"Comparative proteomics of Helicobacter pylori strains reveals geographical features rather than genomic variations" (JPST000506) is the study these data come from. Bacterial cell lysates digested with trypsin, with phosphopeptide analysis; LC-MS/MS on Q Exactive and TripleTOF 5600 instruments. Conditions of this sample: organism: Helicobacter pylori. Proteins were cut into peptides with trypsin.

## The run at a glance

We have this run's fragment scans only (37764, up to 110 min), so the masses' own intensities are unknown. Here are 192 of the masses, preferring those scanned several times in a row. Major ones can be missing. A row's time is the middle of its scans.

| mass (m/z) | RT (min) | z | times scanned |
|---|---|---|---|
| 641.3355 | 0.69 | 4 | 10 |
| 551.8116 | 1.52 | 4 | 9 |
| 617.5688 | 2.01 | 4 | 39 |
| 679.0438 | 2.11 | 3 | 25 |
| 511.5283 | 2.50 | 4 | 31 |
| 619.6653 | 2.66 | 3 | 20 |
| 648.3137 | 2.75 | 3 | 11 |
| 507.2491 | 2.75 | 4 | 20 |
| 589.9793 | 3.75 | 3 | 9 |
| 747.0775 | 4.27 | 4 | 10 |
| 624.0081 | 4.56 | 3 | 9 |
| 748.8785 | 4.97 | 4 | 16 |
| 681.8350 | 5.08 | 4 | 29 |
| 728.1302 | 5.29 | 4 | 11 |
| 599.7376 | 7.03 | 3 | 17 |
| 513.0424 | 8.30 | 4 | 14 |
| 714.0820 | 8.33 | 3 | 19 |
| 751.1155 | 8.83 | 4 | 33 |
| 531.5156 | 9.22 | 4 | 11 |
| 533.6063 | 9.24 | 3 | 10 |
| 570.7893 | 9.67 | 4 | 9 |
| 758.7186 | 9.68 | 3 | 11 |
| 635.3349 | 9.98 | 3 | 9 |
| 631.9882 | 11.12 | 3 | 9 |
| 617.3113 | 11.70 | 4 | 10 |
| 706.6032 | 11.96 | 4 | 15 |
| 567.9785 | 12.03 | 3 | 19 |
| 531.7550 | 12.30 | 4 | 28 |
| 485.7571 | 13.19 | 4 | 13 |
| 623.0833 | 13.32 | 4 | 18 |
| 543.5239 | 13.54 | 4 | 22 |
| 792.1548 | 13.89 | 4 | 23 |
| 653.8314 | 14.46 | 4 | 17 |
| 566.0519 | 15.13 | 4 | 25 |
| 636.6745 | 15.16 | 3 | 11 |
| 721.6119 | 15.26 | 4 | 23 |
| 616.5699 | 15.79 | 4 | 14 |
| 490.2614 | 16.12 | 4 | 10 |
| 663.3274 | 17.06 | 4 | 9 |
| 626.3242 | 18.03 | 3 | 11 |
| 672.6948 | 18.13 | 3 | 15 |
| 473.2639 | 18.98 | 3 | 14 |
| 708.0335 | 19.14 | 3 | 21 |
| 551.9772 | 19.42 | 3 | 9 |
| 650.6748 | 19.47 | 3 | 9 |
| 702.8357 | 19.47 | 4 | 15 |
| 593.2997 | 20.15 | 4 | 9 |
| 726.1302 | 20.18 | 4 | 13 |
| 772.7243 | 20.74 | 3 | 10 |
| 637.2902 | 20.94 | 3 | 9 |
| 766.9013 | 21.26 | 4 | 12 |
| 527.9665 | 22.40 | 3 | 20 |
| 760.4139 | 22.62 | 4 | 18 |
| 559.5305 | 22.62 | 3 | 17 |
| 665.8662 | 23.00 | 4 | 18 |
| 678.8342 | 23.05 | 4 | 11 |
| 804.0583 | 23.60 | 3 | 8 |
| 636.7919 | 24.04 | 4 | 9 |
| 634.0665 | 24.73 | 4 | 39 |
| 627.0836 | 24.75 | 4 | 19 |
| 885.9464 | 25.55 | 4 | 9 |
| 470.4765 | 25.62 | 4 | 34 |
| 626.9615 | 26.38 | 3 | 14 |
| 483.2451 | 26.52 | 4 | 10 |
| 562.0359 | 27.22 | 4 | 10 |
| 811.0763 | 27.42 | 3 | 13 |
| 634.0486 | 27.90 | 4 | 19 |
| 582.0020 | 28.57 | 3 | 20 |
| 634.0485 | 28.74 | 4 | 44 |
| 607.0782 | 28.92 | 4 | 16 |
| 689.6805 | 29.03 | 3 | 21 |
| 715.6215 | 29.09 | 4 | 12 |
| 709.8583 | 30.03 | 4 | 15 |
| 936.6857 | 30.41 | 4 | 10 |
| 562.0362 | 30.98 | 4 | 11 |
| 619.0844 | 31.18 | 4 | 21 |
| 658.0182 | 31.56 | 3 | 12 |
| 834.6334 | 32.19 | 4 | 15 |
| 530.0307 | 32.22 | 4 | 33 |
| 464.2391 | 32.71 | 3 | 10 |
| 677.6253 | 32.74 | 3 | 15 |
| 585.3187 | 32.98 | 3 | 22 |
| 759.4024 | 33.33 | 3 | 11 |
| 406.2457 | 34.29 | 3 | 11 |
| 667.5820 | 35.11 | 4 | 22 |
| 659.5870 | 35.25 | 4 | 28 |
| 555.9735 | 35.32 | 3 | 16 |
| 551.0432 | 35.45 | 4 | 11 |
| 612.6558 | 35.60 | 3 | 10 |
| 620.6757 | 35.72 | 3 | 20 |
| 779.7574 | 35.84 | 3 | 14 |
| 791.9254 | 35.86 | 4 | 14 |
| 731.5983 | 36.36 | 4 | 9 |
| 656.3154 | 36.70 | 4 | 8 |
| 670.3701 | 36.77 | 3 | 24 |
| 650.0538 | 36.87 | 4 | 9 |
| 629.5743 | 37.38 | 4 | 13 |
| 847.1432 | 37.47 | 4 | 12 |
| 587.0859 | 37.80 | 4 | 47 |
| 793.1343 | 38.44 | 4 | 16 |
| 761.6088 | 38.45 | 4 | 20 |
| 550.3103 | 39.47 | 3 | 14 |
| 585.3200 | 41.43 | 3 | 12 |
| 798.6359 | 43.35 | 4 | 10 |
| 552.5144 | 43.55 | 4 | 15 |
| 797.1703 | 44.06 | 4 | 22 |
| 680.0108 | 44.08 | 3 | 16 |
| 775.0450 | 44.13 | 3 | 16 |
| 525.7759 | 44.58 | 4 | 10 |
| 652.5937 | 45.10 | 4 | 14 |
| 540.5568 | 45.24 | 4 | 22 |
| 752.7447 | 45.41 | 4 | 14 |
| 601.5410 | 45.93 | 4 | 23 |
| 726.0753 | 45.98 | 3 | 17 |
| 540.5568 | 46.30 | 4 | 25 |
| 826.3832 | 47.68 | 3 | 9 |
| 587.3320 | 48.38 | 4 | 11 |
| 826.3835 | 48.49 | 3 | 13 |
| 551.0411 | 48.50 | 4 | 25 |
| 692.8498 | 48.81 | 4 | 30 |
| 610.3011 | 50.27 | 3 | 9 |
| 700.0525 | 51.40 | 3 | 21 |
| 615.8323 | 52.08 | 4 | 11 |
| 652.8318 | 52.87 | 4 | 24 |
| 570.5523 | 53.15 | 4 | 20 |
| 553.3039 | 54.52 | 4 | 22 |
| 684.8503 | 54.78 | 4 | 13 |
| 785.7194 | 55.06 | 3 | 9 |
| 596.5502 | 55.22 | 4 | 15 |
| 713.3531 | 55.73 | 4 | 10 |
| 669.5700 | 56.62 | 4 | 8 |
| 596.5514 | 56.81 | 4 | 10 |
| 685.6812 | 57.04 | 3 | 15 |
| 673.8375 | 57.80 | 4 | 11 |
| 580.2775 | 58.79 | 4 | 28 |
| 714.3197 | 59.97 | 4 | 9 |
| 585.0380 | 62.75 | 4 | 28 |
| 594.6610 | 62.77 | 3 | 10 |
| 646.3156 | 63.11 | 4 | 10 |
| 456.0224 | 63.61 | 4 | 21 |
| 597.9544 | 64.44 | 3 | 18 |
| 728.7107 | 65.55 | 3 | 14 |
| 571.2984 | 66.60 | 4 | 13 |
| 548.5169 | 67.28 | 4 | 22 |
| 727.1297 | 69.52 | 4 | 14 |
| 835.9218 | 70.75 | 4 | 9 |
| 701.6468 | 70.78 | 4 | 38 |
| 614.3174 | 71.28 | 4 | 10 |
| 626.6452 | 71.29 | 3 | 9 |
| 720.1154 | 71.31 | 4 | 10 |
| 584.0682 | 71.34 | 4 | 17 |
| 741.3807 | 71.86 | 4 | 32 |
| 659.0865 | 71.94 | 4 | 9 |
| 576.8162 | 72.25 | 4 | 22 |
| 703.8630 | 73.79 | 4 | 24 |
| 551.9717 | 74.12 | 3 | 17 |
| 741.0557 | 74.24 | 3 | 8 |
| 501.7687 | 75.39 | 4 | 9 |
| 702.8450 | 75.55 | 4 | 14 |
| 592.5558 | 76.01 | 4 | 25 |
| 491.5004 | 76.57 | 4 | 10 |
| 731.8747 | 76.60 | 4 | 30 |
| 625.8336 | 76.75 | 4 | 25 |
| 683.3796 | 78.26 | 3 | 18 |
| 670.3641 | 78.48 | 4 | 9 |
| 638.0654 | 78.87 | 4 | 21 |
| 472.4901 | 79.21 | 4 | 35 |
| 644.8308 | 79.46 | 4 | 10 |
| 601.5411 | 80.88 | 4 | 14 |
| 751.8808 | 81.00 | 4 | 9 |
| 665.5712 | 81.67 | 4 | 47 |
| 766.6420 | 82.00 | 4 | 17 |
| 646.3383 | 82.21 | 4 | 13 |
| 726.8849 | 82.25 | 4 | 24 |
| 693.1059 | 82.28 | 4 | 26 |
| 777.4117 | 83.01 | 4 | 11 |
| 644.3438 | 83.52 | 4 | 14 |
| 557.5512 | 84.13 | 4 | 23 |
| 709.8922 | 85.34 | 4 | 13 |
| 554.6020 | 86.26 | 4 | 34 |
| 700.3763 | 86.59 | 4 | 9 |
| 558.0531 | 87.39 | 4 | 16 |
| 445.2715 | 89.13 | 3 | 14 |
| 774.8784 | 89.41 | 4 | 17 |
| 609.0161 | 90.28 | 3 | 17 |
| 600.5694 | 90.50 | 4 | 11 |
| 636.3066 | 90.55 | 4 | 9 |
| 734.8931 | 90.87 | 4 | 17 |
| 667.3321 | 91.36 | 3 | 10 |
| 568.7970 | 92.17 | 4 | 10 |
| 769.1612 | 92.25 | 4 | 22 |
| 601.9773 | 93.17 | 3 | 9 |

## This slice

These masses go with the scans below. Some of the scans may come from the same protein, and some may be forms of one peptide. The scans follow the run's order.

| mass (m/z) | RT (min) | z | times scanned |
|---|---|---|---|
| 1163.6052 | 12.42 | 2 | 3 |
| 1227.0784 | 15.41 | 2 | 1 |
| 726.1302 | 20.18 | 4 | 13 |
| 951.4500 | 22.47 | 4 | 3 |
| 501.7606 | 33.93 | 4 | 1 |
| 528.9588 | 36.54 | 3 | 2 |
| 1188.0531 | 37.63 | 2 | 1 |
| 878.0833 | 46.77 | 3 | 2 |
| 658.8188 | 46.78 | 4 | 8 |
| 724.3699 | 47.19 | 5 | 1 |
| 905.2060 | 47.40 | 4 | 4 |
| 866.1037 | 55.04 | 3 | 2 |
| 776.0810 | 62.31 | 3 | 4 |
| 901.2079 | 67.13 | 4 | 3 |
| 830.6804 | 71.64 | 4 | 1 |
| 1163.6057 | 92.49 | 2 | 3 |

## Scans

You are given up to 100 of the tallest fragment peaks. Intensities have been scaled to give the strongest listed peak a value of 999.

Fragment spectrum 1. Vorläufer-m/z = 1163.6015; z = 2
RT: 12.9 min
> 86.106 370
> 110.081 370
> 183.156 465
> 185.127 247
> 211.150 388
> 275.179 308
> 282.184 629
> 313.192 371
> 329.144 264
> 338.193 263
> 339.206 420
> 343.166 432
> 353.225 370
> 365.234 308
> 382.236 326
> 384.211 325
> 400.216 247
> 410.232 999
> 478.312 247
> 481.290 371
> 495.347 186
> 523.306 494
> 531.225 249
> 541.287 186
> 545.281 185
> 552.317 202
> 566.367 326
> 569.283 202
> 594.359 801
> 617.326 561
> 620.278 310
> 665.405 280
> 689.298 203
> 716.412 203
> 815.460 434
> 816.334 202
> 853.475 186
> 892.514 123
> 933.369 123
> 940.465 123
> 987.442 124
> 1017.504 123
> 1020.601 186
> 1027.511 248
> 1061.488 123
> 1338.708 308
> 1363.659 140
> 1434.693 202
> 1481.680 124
Rank 1: APLAQIAINAGYDGGVVVNEVQK (0.90)
Explained peaks:
282.184	b(3)
329.144	internal DGGV
353.225	b(4)
566.367	a(6)
594.359	b(6)
617.326	y(5)
665.405	b(7)
815.460	y(7)
892.514	b(9)
1020.601	b(11)
1363.659	y(13)

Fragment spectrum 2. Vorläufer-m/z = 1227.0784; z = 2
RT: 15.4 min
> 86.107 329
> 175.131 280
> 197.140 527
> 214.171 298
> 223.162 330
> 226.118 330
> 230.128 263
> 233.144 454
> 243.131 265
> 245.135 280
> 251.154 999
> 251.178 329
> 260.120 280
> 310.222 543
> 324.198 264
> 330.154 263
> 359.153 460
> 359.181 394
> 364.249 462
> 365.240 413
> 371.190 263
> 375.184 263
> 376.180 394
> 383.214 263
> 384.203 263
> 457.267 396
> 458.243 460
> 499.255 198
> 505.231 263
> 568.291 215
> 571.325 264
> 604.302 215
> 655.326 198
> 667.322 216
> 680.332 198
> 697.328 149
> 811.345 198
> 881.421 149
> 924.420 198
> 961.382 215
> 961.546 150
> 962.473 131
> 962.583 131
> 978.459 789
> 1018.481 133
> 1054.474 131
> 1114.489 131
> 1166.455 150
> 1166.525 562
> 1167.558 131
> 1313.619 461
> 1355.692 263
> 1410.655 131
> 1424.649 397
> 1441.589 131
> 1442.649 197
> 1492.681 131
Rank 1: TEQVLEQIAQFGMPNYFGPQR (0.60); else something else (0.40)
Explained peaks:
359.153	b(3)
881.421	y(7)
1166.525	y(10)
1167.558	y(20)-H2O++
1313.619	y(11)
1424.649	y(12)-NH3

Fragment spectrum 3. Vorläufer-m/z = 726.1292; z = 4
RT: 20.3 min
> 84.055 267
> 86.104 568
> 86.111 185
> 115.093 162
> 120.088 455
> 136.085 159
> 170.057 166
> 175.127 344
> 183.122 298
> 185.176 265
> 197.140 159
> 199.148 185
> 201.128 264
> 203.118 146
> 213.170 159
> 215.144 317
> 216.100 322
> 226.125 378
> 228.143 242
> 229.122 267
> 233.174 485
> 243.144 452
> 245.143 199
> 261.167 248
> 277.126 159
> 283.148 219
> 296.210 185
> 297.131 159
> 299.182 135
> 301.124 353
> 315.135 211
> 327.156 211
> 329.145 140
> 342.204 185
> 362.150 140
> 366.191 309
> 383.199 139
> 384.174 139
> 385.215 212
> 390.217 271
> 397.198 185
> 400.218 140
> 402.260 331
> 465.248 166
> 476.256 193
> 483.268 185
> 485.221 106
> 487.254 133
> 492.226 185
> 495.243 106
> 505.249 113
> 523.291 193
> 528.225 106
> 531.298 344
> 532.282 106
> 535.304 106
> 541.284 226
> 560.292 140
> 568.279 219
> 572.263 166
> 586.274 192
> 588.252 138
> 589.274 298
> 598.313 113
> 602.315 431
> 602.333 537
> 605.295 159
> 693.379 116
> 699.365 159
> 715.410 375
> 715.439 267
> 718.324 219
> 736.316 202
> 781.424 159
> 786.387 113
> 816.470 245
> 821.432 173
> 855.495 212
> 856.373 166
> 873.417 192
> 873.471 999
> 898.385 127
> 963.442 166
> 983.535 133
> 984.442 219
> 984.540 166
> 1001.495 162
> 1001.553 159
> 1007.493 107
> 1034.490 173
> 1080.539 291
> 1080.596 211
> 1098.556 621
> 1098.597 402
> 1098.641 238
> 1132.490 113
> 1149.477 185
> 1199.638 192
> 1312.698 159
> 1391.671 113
Rank 1: IFESQMLNGEIEVVLTPQGTLAENLR (0.90)
Explained peaks:
342.204	internal IEV
385.215	y(3)-NH3
400.218	y(7)-NH3++
531.298	y(4)
541.284	y(10)-NH3++
602.333	y(5)
605.295	b(5)
715.410	y(6)
718.324	b(6)-H2O
816.470	y(7)
873.471	y(8)
963.442	b(8)
983.535	y(9)-H2O
1001.553	y(9)
1080.596	y(10)-H2O
1098.597	y(10)
1132.490	b(10)-NH3
1199.638	y(11)
1312.698	y(12)
1391.671	b(12)

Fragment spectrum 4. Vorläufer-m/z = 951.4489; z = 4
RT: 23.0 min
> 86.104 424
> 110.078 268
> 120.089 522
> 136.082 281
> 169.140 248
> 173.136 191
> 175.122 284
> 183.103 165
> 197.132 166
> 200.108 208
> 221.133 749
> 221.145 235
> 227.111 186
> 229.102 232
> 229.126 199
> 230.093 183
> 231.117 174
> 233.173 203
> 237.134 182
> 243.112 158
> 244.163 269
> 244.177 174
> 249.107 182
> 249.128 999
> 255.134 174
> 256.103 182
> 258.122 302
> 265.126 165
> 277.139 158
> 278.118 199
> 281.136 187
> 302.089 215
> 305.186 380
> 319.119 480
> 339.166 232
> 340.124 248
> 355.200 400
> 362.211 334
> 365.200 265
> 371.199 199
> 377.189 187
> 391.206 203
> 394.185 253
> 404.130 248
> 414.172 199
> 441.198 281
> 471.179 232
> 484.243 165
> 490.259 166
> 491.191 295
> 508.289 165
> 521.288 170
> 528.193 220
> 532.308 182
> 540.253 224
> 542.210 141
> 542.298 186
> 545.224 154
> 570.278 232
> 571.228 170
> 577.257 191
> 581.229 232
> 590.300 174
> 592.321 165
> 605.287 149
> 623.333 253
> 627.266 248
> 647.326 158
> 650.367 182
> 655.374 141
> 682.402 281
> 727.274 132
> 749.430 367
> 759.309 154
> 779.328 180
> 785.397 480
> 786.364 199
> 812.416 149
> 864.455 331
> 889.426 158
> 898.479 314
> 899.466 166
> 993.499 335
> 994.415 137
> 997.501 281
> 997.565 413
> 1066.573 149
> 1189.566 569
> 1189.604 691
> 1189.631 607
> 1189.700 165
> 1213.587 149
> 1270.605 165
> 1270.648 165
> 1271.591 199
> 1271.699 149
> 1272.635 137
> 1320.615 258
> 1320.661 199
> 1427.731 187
Rank 1: unknown

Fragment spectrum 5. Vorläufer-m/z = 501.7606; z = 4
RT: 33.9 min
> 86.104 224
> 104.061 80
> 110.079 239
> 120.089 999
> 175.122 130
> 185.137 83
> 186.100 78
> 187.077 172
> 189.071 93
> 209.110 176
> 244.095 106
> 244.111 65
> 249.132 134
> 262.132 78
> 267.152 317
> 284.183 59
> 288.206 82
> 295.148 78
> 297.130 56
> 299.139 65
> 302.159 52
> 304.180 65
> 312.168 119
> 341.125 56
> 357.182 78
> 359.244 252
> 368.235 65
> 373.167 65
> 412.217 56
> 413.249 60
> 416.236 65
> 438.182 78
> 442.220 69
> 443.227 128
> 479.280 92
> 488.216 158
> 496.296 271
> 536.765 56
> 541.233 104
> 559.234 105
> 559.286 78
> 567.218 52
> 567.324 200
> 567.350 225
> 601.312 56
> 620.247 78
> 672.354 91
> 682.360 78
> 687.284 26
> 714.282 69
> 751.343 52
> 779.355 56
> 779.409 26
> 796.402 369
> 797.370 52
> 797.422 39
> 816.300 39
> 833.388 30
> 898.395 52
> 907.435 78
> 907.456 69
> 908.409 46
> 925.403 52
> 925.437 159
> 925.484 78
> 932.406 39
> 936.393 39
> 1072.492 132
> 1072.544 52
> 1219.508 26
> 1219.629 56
Rank 1: LDAGMLAIFFENDAHALR (0.99)
Explained peaks:
244.095	internal DAG
288.206	y(2)
357.182	b(4)
359.244	y(3)
479.280	y(4)-NH3
488.216	b(5)
496.296	y(4)
536.765	y(9)++
601.312	b(6)
682.360	y(6)
796.402	y(7)
907.435	y(8)-H2O
908.409	y(8)-NH3
925.437	y(8)

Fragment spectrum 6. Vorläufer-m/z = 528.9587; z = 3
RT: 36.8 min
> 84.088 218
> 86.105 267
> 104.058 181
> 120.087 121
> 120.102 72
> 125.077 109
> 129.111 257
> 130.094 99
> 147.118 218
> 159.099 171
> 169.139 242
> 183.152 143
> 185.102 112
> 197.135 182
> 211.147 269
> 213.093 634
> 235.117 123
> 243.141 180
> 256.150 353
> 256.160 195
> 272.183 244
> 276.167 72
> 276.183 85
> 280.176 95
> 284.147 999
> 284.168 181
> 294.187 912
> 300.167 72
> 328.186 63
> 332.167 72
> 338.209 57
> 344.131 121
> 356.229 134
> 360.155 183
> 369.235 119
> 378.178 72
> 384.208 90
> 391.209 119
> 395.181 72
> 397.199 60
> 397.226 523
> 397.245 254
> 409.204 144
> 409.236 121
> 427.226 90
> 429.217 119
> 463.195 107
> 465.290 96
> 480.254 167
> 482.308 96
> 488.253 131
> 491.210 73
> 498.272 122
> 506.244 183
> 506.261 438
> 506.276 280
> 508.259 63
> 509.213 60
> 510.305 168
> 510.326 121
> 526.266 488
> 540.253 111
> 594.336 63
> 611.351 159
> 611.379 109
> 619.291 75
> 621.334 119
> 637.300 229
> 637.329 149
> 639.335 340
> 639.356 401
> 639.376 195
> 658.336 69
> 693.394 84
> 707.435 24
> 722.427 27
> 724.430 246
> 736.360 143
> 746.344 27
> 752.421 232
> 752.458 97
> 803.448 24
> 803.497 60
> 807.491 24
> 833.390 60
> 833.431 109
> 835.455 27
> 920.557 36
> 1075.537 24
Rank 1: IPWIELPVMPDFK (0.99)
Explained peaks:
183.152	a(2)
211.147	b(2)
294.187	y(2)
360.155	internal PDF
369.235	a(3)
397.226	b(3)
409.204	y(3)
488.253	y(4)-H2O
506.261	y(4)
510.305	b(4)
526.266	internal PWIE
611.351	a(5)
619.291	y(5)-H2O
621.334	b(5)-H2O
637.300	y(5)
639.356	b(5)
736.360	y(6)
752.421	b(6)
833.431	y(7)
1075.537	y(9)

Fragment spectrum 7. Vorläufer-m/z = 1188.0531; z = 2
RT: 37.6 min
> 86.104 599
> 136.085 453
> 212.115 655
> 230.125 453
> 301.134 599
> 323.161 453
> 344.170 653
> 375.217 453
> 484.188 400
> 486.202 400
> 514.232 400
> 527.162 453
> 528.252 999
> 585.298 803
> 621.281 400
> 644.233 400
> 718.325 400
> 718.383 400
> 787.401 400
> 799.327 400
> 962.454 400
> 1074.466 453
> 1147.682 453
Rank 1: no reliable match

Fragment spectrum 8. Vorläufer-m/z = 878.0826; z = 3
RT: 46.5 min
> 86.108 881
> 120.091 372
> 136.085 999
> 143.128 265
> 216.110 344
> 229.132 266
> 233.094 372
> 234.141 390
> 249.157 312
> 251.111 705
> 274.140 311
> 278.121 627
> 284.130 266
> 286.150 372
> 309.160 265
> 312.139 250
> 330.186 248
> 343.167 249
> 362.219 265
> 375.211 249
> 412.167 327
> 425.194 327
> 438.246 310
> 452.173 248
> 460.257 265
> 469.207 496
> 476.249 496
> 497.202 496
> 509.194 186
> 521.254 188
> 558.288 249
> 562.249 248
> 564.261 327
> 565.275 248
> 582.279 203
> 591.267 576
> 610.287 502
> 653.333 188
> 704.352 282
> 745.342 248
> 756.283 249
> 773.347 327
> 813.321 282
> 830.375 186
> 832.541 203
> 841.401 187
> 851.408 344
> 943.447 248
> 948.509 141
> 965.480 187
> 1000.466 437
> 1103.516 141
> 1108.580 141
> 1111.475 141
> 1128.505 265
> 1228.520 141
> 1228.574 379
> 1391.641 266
Rank 1: MNNHLYGLGIDYLYNFIDNSQK (0.99)
Explained peaks:
476.249	y(4)
497.202	b(4)
582.279	a(5)
591.267	y(5)
610.287	b(5)
704.352	y(6)
745.342	a(6)
773.347	b(6)
813.321	b(7)-NH3
830.375	b(7)
943.447	b(8)
965.480	y(8)
1000.466	b(9)
1228.574	b(11)
1391.641	b(12)

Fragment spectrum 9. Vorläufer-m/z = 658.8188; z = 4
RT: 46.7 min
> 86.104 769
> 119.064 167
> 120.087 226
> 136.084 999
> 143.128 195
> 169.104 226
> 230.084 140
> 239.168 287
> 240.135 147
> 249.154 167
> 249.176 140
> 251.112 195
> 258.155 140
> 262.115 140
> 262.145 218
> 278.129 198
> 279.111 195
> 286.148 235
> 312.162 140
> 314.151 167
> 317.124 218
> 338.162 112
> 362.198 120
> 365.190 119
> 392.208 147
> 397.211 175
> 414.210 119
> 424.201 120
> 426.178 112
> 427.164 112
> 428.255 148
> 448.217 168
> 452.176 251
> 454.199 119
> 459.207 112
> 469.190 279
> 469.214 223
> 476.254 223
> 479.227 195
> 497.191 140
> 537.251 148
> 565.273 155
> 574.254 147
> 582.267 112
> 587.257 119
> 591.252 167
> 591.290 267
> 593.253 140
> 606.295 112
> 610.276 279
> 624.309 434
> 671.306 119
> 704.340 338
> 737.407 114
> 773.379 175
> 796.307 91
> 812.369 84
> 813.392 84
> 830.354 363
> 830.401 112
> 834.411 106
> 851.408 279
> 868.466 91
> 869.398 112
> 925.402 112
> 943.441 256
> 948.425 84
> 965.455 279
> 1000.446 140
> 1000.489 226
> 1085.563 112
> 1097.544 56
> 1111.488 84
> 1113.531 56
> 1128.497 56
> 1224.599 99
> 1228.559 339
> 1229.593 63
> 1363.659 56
The same neutral mass as scan 8, at another charge and at about the same time. Shared peaks include scan 8's b(4), b(5), b(8), b(9), b(11), y(4) and y(6).
Rank 1: MNNHLYGLGIDYLYNFIDNSQK (0.90)
Explained peaks:
362.198	y(3)
476.254	y(4)
497.191	b(4)
574.254	y(5)-NH3
593.253	b(5)-NH3
610.276	b(5)
704.340	y(6)
830.354	b(7)
834.411	b(14)++
851.408	y(7)
943.441	b(8)
948.425	y(8)-NH3
965.455	y(8)
1000.446	b(9)
1111.488	y(9)-NH3
1113.531	b(10)
1224.599	y(10)-NH3
1228.559	b(11)

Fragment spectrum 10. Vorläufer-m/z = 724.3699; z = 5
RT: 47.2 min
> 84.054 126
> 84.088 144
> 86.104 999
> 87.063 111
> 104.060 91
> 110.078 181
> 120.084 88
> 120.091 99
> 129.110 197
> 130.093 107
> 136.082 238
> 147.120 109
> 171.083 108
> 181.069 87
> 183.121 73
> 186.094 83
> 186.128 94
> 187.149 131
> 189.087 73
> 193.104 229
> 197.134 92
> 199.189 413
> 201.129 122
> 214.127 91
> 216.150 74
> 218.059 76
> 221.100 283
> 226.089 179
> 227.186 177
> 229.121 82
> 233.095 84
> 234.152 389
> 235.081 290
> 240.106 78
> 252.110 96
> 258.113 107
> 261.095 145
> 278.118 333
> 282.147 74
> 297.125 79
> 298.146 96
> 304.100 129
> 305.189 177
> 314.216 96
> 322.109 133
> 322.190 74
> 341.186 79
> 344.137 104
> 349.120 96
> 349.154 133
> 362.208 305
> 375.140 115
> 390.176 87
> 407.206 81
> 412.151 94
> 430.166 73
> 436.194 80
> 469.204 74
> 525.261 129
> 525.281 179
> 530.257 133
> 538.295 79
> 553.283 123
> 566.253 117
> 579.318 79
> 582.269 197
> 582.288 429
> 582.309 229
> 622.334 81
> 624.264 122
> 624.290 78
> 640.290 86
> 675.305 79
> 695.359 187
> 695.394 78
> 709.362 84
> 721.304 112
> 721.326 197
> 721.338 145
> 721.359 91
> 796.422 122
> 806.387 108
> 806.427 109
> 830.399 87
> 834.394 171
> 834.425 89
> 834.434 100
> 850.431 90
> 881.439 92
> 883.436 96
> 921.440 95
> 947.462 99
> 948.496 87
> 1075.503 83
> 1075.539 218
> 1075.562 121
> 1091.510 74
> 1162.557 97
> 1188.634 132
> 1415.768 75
Rank 1: IISM[Oxidation]SPPSSGGTHLIQILNVMENADLSTLGYGASK (0.55); else something else (0.45)
Explained peaks:
362.208	y(4)
525.261	y(5)
530.257	b(5)-H2O
582.288	y(6)
695.359	y(7)
796.422	y(8)
883.436	y(9)

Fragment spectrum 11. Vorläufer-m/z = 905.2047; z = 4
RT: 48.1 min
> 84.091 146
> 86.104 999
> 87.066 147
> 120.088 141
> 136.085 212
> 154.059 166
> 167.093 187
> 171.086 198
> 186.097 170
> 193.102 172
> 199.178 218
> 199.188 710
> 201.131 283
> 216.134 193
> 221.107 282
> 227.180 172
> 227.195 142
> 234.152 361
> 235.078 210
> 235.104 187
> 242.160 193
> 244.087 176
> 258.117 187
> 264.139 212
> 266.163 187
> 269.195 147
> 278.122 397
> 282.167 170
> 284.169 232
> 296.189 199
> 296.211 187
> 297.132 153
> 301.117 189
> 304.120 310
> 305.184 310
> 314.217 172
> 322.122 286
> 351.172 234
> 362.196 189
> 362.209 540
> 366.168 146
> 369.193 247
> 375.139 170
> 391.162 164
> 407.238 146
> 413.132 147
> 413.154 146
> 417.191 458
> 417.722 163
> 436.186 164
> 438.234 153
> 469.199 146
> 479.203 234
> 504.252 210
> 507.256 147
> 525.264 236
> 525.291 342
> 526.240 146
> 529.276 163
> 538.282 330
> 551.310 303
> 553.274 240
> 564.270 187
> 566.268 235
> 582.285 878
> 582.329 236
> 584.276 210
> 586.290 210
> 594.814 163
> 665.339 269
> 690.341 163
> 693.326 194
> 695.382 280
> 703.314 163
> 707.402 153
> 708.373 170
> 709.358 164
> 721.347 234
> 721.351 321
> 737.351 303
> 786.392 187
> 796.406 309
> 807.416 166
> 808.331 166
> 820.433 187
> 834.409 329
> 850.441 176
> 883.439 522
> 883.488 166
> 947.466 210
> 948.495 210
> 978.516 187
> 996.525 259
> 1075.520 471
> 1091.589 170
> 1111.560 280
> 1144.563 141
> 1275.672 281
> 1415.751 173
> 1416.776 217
Rank 1: IISM[Oxidation]SPPSSGGTHLIQILNVMENADLSTLGYGASK (0.50); else IISMSPPSSGGTHLIQILNVM[Oxidation]ENADLSTLGYGASK (0.40)
Too few site-determining ions to place the modification firmly.
Explained peaks (best match):
199.178	a(2)
216.134	y(2)-H2O
227.180	b(2)
305.184	y(3)
362.209	y(4)
507.256	y(5)-H2O
525.264	y(5)
564.270	y(6)-H2O
582.285	y(6)
695.382	y(7)
796.406	y(8)
883.439	y(9)
978.516	y(10)-H2O
996.525	y(10)
1111.560	y(11)

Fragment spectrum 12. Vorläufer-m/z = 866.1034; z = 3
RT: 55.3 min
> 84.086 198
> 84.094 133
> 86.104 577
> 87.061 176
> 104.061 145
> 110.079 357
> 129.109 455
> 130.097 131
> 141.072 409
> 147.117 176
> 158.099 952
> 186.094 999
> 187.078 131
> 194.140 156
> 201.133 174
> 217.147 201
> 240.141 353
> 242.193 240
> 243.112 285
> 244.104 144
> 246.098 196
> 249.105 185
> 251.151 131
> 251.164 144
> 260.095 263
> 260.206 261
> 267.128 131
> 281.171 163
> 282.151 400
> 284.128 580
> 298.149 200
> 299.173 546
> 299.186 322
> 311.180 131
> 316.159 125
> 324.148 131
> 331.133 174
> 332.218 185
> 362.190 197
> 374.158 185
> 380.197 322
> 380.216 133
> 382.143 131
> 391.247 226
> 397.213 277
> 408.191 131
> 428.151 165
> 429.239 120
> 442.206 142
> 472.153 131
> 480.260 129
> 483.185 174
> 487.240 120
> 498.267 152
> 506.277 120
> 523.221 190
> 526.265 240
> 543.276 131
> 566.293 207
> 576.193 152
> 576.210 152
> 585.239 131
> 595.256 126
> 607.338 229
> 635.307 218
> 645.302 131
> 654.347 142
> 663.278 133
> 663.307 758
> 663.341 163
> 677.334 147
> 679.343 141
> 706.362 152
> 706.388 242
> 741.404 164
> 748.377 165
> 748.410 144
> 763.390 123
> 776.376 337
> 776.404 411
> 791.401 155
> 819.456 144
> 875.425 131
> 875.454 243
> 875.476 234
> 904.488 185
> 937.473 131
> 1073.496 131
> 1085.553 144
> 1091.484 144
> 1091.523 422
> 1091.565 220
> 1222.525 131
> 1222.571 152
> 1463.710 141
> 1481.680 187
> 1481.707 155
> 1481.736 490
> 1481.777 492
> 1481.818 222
Rank 1: unidentified

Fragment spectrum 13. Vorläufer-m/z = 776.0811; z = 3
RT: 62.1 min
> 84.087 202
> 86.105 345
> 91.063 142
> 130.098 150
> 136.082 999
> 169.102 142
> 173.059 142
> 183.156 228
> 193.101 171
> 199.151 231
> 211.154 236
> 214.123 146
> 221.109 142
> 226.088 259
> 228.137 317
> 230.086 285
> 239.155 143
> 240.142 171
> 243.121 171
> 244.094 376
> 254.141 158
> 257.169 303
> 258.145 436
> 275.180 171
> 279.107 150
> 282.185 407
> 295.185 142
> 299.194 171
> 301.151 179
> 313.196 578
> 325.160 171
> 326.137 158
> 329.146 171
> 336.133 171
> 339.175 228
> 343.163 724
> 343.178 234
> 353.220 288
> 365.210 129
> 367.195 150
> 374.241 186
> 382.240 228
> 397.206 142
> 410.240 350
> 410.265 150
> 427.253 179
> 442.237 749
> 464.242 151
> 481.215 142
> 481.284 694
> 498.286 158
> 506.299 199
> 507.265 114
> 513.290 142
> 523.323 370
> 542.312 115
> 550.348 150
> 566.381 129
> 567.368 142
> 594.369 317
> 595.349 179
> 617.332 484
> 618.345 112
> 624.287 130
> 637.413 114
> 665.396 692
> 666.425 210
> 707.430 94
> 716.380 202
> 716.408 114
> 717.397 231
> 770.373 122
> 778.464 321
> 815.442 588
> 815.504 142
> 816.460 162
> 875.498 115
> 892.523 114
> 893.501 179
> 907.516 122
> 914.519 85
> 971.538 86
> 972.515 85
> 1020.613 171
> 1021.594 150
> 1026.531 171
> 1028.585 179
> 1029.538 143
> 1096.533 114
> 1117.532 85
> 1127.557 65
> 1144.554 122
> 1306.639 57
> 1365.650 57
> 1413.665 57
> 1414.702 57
Same neutral mass as scan 1, at another charge, but 49 min later. Recurring here: scan 1's b(3), b(4), b(6), b(7), b(9) and y(5).
Rank 1: APLAQIAINAGYDGGVVVNEVQK (0.99)
Explained peaks:
258.145	y(2)-NH3
282.185	b(3)
329.146	internal DGGV
343.163	internal VNE
353.220	b(4)
374.241	y(3)
410.240	internal PLAQ
464.242	b(5)-NH3
481.284	b(5)
523.323	internal PLAQI
594.369	b(6)
617.332	y(5)
665.396	b(7)
716.380	y(6)
875.498	b(9)-NH3
892.523	b(9)
914.519	y(8)
971.538	y(9)
1028.585	y(10)
1306.639	y(12)

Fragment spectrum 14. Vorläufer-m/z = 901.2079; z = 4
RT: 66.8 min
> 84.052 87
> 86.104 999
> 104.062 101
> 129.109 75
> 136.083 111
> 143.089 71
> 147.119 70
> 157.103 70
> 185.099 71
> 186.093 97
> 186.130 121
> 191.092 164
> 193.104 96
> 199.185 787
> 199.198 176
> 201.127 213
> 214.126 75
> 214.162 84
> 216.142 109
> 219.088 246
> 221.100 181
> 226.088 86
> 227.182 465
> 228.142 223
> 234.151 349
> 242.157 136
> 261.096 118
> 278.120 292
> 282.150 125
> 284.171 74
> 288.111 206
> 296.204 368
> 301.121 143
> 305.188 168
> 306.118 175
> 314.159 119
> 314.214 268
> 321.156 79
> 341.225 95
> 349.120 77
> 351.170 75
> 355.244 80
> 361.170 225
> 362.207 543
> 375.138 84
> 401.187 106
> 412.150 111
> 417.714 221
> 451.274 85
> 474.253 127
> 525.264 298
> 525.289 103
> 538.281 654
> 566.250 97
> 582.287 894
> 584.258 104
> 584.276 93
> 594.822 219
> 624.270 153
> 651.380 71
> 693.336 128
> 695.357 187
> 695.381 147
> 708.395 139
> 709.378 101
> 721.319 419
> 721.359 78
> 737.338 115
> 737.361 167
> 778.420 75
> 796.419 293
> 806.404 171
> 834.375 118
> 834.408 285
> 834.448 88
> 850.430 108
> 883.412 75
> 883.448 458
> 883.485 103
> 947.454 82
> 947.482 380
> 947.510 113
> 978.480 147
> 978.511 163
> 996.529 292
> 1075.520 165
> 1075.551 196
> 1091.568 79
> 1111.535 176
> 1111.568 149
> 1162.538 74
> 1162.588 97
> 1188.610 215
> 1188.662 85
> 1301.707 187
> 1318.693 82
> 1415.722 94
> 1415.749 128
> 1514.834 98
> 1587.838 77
Rank 1: IISMSPPSSGGTHLIQILNVMENADLSTLGYGASK (0.90)
Explained peaks:
305.188	y(3)
362.207	y(4)
525.264	y(5)
582.287	y(6)
695.381	y(7)
778.420	y(8)-H2O
796.419	y(8)
883.448	y(9)
978.511	y(10)-H2O
996.529	y(10)
1111.568	y(11)

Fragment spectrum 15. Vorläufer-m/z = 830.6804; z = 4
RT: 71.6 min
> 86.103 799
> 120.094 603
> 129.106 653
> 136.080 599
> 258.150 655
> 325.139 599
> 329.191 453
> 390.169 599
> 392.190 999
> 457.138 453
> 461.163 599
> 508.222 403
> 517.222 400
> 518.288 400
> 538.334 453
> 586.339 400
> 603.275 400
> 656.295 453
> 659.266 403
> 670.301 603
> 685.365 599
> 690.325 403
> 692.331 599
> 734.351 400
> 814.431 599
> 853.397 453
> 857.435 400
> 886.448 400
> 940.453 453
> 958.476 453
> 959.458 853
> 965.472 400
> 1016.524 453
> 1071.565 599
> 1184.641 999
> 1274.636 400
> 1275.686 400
Rank 1: ALSGLKDGDTILVGGFGLC[Carbamidomethyl]GIPEYAIDYIYK with an M+1 precursor (0.60); else something else (0.40)
Explained peaks:
685.365	y(11)-H2O++
814.431	y(6)
857.435	b(9)
958.476	b(10)
1016.524	y(28)+++
1071.565	b(11)
1184.641	b(12)
1274.636	y(10)

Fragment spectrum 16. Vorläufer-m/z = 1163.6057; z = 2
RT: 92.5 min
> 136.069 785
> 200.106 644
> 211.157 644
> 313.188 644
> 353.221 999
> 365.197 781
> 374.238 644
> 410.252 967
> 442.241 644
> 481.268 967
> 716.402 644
Rank 1: APLAQIAINAGYDGGVVVNEVQK (0.60); else something else (0.40)
Explained peaks:
313.188	internal LAQ
353.221	b(4)
374.238	y(3)
481.268	b(5)
716.402	y(6)

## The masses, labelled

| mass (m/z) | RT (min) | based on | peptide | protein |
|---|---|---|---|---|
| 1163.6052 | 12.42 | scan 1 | APLAQIAINAGYDGGVVVNEVQK | a variant or close relative of groEL |
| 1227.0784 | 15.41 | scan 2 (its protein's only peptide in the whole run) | TEQVLEQIAQFGMPNYFGPQR (uncertain) | truD, if the peptide is right (rests on one peptide) |
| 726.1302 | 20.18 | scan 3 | IFESQMLNGEIEVVLTPQGTLAENLR | scoA |
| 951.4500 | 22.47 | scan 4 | unlabelled | - |
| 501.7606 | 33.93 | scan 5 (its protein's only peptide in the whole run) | LDAGMLAIFFENDAHALR | a variant or close relative of DUF386 family protein (A0AB37V0M2) (rests on one peptide) |
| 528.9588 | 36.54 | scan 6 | IPWIELPVMPDFK | lepB |
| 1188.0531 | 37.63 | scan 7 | unlabelled | - |
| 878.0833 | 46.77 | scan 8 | MNNHLYGLGIDYLYNFIDNSQK | hopJ |
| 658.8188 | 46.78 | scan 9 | MNNHLYGLGIDYLYNFIDNSQK | hopJ |
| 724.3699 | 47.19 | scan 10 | IISM[Oxidation]SPPSSGGTHLIQILNVMENADLSTLGYGASK (uncertain) | Glutathione hydrolase proenzyme (A0A1Q9JC25), if the peptide is right |
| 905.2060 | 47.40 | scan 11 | IISM[Oxidation]SPPSSGGTHLIQILNVMENADLSTLGYGASK (site uncertain) | Glutathione hydrolase proenzyme (A0A1Q9JC25) |
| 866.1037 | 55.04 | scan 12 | unlabelled | - |
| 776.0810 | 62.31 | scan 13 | APLAQIAINAGYDGGVVVNEVQK | a variant or close relative of groEL |
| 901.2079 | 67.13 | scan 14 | IISMSPPSSGGTHLIQILNVMENADLSTLGYGASK | Glutathione hydrolase proenzyme (A0A1Q9JC25) |
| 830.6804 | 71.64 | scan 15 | ALSGLKDGDTILVGGFGLC[Carbamidomethyl]GIPEYAIDYIYK with an M+1 precursor (uncertain) | scoA, if the peptide is right |
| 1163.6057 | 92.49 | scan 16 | APLAQIAINAGYDGGVVVNEVQK (uncertain) | a variant or close relative of groEL, if the peptide is right |